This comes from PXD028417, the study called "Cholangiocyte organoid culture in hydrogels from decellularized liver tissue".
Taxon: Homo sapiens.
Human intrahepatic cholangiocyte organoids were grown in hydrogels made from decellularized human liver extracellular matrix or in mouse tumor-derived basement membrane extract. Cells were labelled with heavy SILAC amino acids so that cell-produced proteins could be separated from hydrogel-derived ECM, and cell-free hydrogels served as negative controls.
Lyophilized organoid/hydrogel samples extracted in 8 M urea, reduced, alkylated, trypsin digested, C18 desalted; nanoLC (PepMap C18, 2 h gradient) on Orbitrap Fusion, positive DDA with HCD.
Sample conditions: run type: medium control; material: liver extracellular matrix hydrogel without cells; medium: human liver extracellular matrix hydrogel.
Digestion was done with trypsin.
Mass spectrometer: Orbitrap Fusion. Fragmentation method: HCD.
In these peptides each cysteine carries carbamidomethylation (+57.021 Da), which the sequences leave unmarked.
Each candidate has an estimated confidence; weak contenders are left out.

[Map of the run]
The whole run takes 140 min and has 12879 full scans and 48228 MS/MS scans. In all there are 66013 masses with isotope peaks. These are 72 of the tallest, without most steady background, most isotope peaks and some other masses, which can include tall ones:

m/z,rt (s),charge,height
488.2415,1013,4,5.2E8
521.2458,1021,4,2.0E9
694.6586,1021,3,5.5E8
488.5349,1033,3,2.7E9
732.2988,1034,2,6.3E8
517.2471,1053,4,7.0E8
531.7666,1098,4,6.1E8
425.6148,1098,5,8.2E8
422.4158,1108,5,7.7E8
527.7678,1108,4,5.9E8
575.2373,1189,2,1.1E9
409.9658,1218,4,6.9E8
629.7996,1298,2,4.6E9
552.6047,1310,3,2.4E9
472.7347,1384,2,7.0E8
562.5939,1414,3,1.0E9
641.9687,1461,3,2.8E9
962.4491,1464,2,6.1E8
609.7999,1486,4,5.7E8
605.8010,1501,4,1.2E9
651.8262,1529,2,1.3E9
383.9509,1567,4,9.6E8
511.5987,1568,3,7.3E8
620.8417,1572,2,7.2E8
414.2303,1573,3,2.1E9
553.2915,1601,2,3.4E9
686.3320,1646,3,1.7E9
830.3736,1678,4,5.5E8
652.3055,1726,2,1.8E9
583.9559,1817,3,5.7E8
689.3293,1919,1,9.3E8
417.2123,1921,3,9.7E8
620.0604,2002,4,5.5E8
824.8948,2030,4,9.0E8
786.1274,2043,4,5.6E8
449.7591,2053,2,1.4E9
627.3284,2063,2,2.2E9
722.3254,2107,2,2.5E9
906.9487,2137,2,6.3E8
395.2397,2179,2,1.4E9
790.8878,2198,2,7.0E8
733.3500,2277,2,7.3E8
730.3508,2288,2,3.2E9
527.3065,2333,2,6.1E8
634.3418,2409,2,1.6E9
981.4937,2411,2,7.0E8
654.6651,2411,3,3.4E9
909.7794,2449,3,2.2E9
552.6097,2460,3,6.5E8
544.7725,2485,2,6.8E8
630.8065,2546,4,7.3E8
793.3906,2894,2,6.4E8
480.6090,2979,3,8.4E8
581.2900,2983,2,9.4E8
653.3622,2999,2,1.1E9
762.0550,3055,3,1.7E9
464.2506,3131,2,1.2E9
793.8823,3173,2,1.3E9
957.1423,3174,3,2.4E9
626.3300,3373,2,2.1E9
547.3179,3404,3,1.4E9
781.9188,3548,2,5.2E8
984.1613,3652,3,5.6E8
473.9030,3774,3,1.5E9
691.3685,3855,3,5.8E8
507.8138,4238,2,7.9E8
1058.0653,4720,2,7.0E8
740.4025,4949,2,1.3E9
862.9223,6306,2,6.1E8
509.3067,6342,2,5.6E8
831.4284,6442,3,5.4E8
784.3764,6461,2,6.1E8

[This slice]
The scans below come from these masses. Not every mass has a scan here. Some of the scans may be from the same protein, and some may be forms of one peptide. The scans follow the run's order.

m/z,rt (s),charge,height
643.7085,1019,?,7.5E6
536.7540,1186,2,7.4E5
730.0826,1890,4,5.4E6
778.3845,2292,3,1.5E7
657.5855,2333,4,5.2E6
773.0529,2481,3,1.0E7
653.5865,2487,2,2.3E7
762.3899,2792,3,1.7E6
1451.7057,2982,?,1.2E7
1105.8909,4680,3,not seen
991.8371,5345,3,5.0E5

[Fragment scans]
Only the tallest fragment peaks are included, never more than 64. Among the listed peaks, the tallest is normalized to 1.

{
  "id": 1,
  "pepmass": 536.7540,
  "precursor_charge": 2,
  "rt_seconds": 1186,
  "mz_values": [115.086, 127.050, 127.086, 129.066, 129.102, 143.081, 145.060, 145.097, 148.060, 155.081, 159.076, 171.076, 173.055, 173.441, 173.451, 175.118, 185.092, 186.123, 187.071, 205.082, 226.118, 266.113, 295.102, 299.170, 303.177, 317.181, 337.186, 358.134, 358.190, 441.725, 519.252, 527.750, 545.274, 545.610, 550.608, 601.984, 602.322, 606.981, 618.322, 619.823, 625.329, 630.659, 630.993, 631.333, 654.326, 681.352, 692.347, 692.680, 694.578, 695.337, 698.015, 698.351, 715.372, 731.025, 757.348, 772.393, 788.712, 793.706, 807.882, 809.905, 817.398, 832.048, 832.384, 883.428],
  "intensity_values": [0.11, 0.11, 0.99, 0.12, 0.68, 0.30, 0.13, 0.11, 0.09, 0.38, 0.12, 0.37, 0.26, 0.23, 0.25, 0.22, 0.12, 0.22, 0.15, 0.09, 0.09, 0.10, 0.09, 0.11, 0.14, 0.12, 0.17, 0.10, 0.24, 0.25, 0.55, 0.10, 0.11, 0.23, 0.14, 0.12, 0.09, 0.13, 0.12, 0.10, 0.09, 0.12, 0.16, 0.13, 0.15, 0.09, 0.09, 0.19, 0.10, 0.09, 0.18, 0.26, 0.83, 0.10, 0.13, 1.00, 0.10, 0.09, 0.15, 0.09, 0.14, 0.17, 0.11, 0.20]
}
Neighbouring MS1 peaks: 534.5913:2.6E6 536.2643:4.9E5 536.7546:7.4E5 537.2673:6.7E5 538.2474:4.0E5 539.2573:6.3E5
Fragment annotation:
148.060 y1+ +E
205.082 y2+ +G
519.252 y5+ +GRT
618.322 y6+ +V
715.372 y7+ +P
358.190 y7++
772.393 y8+ +G
173.055 b2+ +GD
358.134 b4+ +QG
187.071 y2-H2O+
698.351 y7-NH3+
883.428 y9-NH3+
441.725 y9-H2O++
145.060 a2+
527.750 p-H2O++
Peptide call: GDQGPVGRTGE
Confidence: 0.99

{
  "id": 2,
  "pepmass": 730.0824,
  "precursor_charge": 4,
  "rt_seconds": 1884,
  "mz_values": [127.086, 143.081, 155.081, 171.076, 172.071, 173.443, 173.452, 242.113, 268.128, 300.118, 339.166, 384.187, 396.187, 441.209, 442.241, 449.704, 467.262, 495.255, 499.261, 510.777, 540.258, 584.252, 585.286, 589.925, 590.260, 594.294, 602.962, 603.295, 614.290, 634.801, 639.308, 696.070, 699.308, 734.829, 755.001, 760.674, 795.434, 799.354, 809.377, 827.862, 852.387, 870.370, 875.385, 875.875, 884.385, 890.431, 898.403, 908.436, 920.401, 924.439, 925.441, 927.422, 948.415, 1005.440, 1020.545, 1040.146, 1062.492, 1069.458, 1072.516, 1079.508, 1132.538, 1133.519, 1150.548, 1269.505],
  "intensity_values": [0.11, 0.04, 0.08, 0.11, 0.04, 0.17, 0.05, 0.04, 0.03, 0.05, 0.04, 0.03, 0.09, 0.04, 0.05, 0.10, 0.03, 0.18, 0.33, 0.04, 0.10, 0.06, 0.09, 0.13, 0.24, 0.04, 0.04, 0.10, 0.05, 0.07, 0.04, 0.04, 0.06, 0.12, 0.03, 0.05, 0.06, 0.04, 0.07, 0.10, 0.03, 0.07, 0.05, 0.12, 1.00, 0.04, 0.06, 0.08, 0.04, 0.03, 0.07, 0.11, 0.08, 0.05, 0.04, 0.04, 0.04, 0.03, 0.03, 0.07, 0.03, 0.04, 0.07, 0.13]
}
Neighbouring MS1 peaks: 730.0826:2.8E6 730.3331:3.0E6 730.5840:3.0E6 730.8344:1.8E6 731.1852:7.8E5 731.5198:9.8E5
Fragment annotation:
442.241 y4+
499.261 y5+ +G
614.290 y6+ +D
898.403 y9+ +P(ox)GN
449.704 y9++
1069.458 y11+ +GN
699.308 y14++ +GRD
734.829 y15++ +A
799.354 y16++ +E
827.862 y17++ +G
884.385 y18++ +P(ox)
589.925 y18+++
948.415 y20++ +GA
1005.440 y21++ +N
155.081 b2+ +GP
268.128 b3+ +P(ox)
396.187 b5+ +GA
495.255 b6+ +V
639.308 b8+ +GS
809.377 b10+ +P(ox)G
908.436 b11+ +V
1079.508 b13+ +NG
1150.548 b14+ +A
875.385 y18-H2O++
875.875 y18-NH3++
890.431 b11-H2O+
1062.492 b13-NH3+
1132.538 b14-H2O+
1133.519 b14-NH3+
127.086 a2+
467.262 a6+
143.081 int(P(ox)G-CO)
171.076 int(P(ox)G)
172.071 int(NG)
242.113 int(P(ox)GA)
300.118 int(P(ox)GE)
339.166 int(PP(ox)GA)
384.187 int(P(ox)GVN)
441.209 int(P(ox)GVNG)
590.260 y18+++ isotope
Peptide call: GPP(ox)GAVGSP(ox)GVNGAP(ox)GEAGRDGNP(ox)GNDGPP(ox)GR
Confidence: 0.65

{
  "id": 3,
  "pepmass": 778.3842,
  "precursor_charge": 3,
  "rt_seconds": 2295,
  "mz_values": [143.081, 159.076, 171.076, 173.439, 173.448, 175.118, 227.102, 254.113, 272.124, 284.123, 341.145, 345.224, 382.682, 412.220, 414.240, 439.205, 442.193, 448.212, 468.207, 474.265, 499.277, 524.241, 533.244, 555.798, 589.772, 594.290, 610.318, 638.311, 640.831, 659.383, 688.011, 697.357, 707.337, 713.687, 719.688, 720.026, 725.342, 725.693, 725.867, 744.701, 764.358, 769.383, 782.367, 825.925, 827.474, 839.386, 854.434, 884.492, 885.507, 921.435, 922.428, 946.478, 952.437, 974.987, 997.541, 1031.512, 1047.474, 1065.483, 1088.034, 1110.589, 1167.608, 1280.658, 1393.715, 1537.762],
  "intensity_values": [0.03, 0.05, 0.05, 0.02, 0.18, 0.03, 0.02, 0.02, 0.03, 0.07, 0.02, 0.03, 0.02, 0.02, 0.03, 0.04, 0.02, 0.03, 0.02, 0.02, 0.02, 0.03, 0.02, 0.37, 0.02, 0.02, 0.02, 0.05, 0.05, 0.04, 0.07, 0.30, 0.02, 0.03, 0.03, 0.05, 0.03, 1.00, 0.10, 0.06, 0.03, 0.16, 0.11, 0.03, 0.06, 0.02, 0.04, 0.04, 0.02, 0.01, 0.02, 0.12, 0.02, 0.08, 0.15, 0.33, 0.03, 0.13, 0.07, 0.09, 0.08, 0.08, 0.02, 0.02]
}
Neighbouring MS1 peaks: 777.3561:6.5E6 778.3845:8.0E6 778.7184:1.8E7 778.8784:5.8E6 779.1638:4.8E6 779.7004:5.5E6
Fragment annotation:
175.118 y1+ +R
345.224 y3+ +GL
474.265 y4+ +E
659.383 y6+ +GK
827.474 y8+ +PA
414.240 y8++
884.492 y9+ +G
997.541 y10+ +P(ox)
499.277 y10++
1110.589 y11+ +P(ox)
555.798 y11++
1167.608 y12+ +G
1280.658 y13+ +P(ox)
640.831 y13++
1393.715 y14+ +P(ox)
697.357 y14++
725.867 y15++ +G
1537.762 y16+ +S
769.383 y16++
825.925 y17++ +I
854.434 y18++ +G
946.478 y20++ +PS
974.987 y21++ +G
1031.512 y22++ +P(ox)
688.011 y22+++
1088.034 y23++ +P(ox)
725.693 y23+++
744.701 y24+++ +G
159.076 b2+ +TG
272.124 b3+ +P(ox)
442.193 b5+ +P(ox)G
254.113 b3-H2O+
922.428 b11-H2O+
921.435 b21-H2O++
143.081 int(GP(ox)-CO)
171.076 int(GP(ox))
227.102 int(P(ox)P(ox))
284.123 int(GP(ox)P(ox))
341.145 int(GP(ox)P(ox)G)
468.207 int(P(ox)P(ox)GPS)
Peptide call: TGP(ox)P(ox)GPSGISGP(ox)P(ox)GP(ox)P(ox)GPAGKEGLR
Confidence: 0.90

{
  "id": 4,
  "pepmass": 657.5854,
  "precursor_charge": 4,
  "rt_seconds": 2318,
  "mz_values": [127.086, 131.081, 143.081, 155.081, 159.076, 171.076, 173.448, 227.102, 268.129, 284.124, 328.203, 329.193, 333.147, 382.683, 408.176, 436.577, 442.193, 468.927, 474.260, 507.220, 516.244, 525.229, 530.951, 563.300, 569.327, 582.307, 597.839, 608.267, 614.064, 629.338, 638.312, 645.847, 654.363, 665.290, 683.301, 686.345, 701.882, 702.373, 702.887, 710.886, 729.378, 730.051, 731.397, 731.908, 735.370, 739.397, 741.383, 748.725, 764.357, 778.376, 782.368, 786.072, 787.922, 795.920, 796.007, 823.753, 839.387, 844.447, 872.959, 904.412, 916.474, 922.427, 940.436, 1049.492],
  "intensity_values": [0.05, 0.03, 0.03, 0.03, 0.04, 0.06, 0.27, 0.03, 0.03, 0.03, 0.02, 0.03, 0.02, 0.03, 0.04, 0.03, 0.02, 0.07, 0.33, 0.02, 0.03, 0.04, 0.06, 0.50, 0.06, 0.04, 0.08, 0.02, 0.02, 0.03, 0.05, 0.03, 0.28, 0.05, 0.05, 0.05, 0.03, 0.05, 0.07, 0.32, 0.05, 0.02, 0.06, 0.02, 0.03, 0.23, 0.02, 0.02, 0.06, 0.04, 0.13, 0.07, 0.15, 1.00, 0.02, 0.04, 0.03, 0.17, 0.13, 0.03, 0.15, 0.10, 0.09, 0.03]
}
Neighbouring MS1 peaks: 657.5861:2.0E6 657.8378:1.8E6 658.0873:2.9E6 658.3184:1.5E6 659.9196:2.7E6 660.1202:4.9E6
Fragment annotation:
329.193 y3+ +GPR
328.203 y6++ +GLR
569.327 y11++
597.839 y12++ +G
654.363 y13++ +P(ox)
436.577 y13+++
710.886 y14++ +P(ox)
474.260 y14+++
739.397 y15++ +G
795.920 y16++ +P(ox)
530.951 y16+++
844.447 y17++ +P
563.300 y17+++
872.959 y18++ +G
582.307 y18+++
916.474 y19++ +S
729.378 y23+++
786.072 y25+++ +P(ox)G
823.753 y26+++ +P(ox)
159.076 b2+ +TG
442.193 b5+ +P(ox)P(ox)G
683.301 b8+ +PSG
940.436 b11+ +ISG
645.847 y13-NH3++
701.882 y14-H2O++
702.373 y14-NH3++
608.267 b7-H2O+
665.290 b8-H2O+
778.376 b9-H2O+
131.081 a2+
127.086 int(GP-CO)
143.081 int(GP(ox)-CO)
155.081 int(GP)
171.076 int(GP(ox))
227.102 int(P(ox)P(ox))
268.129 int(P(ox)GP)
284.124 int(GP(ox)P(ox))
525.229 int(P(ox)P(ox)GPSG)
Peptide call: TGP(ox)P(ox)GPSGISGPP(ox)GP(ox)P(ox)GPAGKEGLRGPR
Confidence: 0.50
Next best: TGP(ox)P(ox)GPSGISGP(ox)P(ox)GPP(ox)GPAGKEGLRGPR, probability 0.15; TGPP(ox)GP(ox)SGISGPP(ox)GP(ox)P(ox)GPAGKEGLRGPR, probability 0.05
These differ only in where the modification sits.

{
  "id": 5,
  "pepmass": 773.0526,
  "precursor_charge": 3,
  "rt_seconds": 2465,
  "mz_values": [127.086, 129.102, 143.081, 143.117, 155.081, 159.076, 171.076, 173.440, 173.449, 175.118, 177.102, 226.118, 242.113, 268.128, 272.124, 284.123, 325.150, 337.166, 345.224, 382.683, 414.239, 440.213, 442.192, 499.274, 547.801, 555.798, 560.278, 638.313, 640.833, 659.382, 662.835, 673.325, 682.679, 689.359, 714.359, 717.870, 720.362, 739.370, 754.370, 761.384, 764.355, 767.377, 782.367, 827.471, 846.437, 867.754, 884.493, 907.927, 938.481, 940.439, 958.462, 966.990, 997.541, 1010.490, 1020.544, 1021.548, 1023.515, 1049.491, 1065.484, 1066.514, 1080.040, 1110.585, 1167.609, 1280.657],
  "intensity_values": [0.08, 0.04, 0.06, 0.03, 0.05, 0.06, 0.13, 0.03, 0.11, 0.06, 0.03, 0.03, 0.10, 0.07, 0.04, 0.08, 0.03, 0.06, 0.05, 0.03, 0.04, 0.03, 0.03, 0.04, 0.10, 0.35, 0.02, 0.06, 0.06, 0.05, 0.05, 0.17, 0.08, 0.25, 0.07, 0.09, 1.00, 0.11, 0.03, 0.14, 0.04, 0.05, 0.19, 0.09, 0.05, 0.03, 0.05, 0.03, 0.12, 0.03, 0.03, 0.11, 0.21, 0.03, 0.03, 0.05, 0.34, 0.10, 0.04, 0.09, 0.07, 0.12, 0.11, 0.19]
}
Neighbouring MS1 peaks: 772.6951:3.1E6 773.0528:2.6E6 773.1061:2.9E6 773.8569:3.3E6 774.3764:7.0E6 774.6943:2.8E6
Against scan 3, the neutral mass is about 15.99 Da lighter. The peaks in common include scan 3's y9+, y10+, y10++, y11+, y11++, y12+, y13+ and y13++. Moved by the same mass, divided by the ion's charge: scan 3's y14++ to 689.359, y15++ to 717.870, y16++ to 761.384, y18++ to 846.437, y20++ to 938.481.
Fragment annotation:
175.118 y1+ +R
345.224 y3+ +GL
659.382 y6+ +GKE
827.471 y8+ +PA
414.239 y8++
884.493 y9+ +G
997.541 y10+ +P(ox)
499.274 y10++
1110.585 y11+ +P(ox)
555.798 y11++
1167.609 y12+ +G
1280.657 y13+ +P(ox)
640.833 y13++
689.359 y14++ +P
717.870 y15++ +G
761.384 y16++ +S
846.437 y18++ +GI
938.481 y20++ +PS
966.990 y21++ +G
1023.515 y22++ +P(ox)
682.679 y22+++
1080.040 y23++ +P(ox)
720.362 y23+++
739.370 y24+++ +G
159.076 b2+ +TG
272.124 b3+ +P(ox)
442.192 b5+ +P(ox)G
940.439 b11+
767.377 p-NH3+++
127.086 int(GP-CO)
143.081 int(GP(ox)-CO)
155.081 int(GP)
171.076 int(GP(ox))
226.118 int(GPA)
242.113 int(GPS)
268.128 int(P(ox)GP)
284.123 int(GP(ox)P(ox))
325.150 int(GPP(ox)G)
Peptide call: TGP(ox)P(ox)GPSGISGPP(ox)GP(ox)P(ox)GPAGKEGLR
Confidence: 0.90

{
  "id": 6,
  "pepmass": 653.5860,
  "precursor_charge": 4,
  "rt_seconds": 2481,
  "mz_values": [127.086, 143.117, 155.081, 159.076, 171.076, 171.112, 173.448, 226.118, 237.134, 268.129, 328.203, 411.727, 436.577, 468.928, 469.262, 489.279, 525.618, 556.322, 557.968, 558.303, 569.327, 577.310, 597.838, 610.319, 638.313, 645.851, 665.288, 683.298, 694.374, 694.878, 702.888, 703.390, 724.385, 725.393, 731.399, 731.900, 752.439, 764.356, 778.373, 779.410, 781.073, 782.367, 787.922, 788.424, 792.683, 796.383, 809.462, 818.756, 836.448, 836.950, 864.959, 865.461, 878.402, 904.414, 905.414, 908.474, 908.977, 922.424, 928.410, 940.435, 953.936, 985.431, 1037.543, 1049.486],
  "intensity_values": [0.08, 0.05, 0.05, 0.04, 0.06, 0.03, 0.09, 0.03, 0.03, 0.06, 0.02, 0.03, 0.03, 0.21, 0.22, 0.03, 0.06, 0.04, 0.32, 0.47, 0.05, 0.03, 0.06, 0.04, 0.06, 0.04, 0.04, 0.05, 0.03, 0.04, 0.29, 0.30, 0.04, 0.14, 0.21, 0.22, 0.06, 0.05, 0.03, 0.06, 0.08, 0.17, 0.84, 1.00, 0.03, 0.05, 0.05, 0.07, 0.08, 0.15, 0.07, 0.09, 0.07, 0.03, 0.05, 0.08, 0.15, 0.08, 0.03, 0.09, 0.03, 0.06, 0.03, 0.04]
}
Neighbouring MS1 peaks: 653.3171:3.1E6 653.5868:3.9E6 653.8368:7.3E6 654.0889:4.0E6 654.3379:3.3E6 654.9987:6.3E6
Fragment annotation:
328.203 y6++
569.327 y11++
597.838 y12++ +G
436.577 y13+++ +P(ox)
702.888 y14++ +P
468.928 y14+++
731.399 y15++ +G
787.922 y16++ +P(ox)
525.618 y16+++
836.448 y17++ +P
557.968 y17+++
864.959 y18++ +G
908.474 y19++ +S
159.076 b2+ +TG
683.298 b8+
796.383 b9+ +I
940.435 b11+ +SG
645.851 y13-NH3++
694.374 y14-NH3++
779.410 y16-NH3++
665.288 b8-H2O+
778.373 b9-H2O+
922.424 b11-H2O+
226.118 int(GPA)
268.129 int(P(ox)GP)
469.262 y14+++ isotope
558.303 y17+++ isotope
694.878 y14-NH3++ isotope
703.390 y14++ isotope
731.900 y15++ isotope
788.424 y16++ isotope
836.950 y17++ isotope
865.461 y18++ isotope
908.977 y19++ isotope
Peptide call: TGP(ox)P(ox)GPSGISGPP(ox)GPP(ox)GPAGKEGLRGPR
Confidence: 0.20
Next best: TGPP(ox)GP(ox)SGISGPP(ox)GPP(ox)GPAGKEGLRGPR, probability 0.20
These differ only in where the modification sits.

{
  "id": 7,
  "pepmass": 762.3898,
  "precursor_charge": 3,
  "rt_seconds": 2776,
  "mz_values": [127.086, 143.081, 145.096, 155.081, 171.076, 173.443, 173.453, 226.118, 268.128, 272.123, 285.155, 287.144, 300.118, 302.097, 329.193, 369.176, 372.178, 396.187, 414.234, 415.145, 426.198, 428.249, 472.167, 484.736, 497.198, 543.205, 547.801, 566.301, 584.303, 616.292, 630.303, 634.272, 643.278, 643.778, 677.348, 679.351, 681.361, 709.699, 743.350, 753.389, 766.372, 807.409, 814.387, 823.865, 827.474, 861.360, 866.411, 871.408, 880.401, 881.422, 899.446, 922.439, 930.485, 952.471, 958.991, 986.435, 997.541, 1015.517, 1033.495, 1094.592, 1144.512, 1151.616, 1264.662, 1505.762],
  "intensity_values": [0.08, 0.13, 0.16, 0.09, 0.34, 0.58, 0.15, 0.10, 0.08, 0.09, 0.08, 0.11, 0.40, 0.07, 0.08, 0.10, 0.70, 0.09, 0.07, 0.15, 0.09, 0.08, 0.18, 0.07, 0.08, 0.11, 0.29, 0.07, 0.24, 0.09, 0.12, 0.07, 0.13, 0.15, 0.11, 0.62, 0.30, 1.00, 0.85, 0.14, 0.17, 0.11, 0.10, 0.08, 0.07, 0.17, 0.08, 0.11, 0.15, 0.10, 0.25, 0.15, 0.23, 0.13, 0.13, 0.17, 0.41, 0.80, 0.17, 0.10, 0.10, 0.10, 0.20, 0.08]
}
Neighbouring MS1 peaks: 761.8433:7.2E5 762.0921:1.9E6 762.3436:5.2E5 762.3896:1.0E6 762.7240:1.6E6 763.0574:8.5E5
Fragment annotation:
827.474 y8+
997.541 y10+ +P(ox)G
1094.592 y11+ +P
547.801 y11++
1151.616 y12+ +G
1264.662 y13+ +P(ox)
681.361 y14++ +P
1505.762 y16+ +SG
753.389 y16++
930.485 y20++
958.991 y21++ +G
1015.517 y22++ +P(ox)
677.348 y22+++
709.699 y23+++ +P
369.176 b4+
426.198 b5+ +G
226.118 int(GPA)
268.128 int(GPP(ox))
396.187 int(P(ox)GPAG)
428.249 int(KEGL)
Peptide call: TGPP(ox)GPSGISGPP(ox)GPP(ox)GPAGKEGLR
Confidence: 0.40

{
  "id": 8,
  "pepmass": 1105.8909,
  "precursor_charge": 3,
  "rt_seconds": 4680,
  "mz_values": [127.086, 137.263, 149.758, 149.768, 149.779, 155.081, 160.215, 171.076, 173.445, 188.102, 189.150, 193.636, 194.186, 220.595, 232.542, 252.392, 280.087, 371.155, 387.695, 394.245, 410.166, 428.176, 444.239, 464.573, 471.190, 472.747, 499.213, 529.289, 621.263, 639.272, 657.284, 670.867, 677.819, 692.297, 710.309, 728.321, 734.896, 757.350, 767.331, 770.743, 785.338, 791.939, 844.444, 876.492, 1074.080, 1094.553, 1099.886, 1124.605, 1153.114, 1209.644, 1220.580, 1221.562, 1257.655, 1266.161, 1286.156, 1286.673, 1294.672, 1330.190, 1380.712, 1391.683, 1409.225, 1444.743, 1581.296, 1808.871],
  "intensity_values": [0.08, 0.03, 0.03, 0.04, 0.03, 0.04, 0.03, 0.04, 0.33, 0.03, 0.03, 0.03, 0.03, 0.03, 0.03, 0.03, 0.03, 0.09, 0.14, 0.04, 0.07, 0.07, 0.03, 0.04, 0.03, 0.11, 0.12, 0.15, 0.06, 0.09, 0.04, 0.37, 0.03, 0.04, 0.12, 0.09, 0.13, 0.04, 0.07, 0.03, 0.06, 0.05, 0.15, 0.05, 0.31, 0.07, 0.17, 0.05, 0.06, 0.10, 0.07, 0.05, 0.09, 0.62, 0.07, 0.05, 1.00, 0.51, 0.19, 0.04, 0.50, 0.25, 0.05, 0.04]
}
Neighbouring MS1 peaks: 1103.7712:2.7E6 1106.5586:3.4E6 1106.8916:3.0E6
Fragment annotation:
387.695 y7++
444.239 y8++ +L
472.747 y9++ +G
529.289 y10++ +L
670.867 y13++ +P(ox)GI
734.896 y15++ +GA
876.492 y18++ +GLL
1074.080 y22++
1124.605 y23++ +T
1153.114 y24++ +G
1209.644 y25++ +P(ox)
1266.161 y26++ +P(ox)
1294.672 y27++ +G
1330.190 y28++ +A
1380.712 y29++ +T
1409.225 y30++ +G
1444.743 y31++ +A
1581.296 y34++ +SGE
155.081 b2+ +GP
428.176 b5+ +SGE
499.213 b6+ +A
657.284 b8+ +GT
728.321 b9+ +A
785.338 b10+ +G
757.350 y7-NH3+
1257.655 y26-NH3++
1286.156 y27-NH3++
410.166 b5-H2O+
639.272 b8-H2O+
710.309 b9-H2O+
767.331 b10-H2O+
127.086 a2+
1099.886 p-H2O+++
171.076 int(GP(ox))
371.155 int(PSGE)
Peptide call: GPSGEAGTAGP(ox)P(ox)GTP(ox)GPQGLLGAP(ox)GILGLP(ox)GSRGER
Confidence: 0.70

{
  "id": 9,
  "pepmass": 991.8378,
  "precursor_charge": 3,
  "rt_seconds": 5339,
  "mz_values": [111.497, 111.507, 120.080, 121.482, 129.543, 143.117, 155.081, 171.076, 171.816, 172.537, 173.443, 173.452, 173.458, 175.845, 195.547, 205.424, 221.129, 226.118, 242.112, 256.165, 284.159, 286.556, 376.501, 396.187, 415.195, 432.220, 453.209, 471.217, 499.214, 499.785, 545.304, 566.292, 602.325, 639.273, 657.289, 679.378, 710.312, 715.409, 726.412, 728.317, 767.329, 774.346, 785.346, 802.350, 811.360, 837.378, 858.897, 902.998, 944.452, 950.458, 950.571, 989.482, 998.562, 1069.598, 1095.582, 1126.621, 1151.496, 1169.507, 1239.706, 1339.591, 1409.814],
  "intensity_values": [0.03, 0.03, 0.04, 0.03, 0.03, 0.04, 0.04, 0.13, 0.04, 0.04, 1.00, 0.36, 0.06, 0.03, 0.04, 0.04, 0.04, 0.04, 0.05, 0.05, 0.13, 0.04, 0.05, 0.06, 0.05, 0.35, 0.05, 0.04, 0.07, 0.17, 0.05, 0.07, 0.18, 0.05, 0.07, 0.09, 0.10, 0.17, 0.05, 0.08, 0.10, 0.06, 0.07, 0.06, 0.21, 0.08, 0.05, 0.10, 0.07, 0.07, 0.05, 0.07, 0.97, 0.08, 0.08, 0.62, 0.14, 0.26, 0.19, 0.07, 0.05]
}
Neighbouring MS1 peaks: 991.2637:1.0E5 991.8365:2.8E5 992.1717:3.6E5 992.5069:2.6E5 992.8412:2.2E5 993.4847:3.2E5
Fragment annotation:
432.220 y4+
545.304 y5+ +L
602.325 y6+ +G
715.409 y7+ +L
998.562 y10+ +P(ox)GI
499.785 y10++
1069.598 y11+ +A
1126.621 y12+ +G
1239.706 y13+ +L
1409.814 y15+ +GL
902.998 y19++
155.081 b2+ +GP
242.112 b3+ +S
499.214 b6+ +GEA
657.289 b8+ +GT
728.317 b9+ +A
785.346 b10+ +G
1169.507 b14+
415.195 y4-NH3+
639.273 b8-H2O+
710.312 b9-H2O+
767.329 b10-H2O+
1151.496 b14-H2O+
471.217 a6+
171.076 int(GP(ox))
226.118 int(PQ)
284.159 int(P(ox)GI)
396.187 int(P(ox)GPQ)
453.209 int(P(ox)GPQG)
566.292 int(P(ox)GPQGL)
Peptide call: GPSGEAGTAGP(ox)P(ox)GTP(ox)GPQGLLGAP(ox)GILGLP(ox)GSR
Confidence: 0.70

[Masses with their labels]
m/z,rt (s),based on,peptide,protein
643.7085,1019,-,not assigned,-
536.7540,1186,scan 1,GDQGPVGRTGE,COL1A2
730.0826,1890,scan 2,GPP(ox)GAVGSP(ox)GVNGAP(ox)GEAGRDGNP(ox)GNDGPP(ox)GR (uncertain),"COL1A2, if the peptide is right"
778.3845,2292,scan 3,TGP(ox)P(ox)GPSGISGP(ox)P(ox)GP(ox)P(ox)GPAGKEGLR,COL1A2
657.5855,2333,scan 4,TGP(ox)P(ox)GPSGISGPP(ox)GP(ox)P(ox)GPAGKEGLRGPR (only a guess),"COL1A2, if the peptide is right"
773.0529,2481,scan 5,TGP(ox)P(ox)GPSGISGPP(ox)GP(ox)P(ox)GPAGKEGLR,COL1A2
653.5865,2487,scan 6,TGP(ox)P(ox)GPSGISGPP(ox)GPP(ox)GPAGKEGLRGPR (only a guess),"COL1A2, if the peptide is right"
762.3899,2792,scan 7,TGPP(ox)GPSGISGPP(ox)GPP(ox)GPAGKEGLR (only a guess),"COL1A2, if the peptide is right"
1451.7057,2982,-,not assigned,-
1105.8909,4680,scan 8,GPSGEAGTAGP(ox)P(ox)GTP(ox)GPQGLLGAP(ox)GILGLP(ox)GSRGER (uncertain),"COL1A2, if the peptide is right"
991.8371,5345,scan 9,GPSGEAGTAGP(ox)P(ox)GTP(ox)GPQGLLGAP(ox)GILGLP(ox)GSR (uncertain),"COL1A2, if the peptide is right"

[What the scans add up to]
- Scans 1, 3 and 5: 2 peptides of Collagen alpha-2(I) chain (COL1A2, P08123). These scans cover residues 795-819 and 823-833 of its 1366 residues. Scans 2, 4, 6, 7, 8 and 9 may belong here too.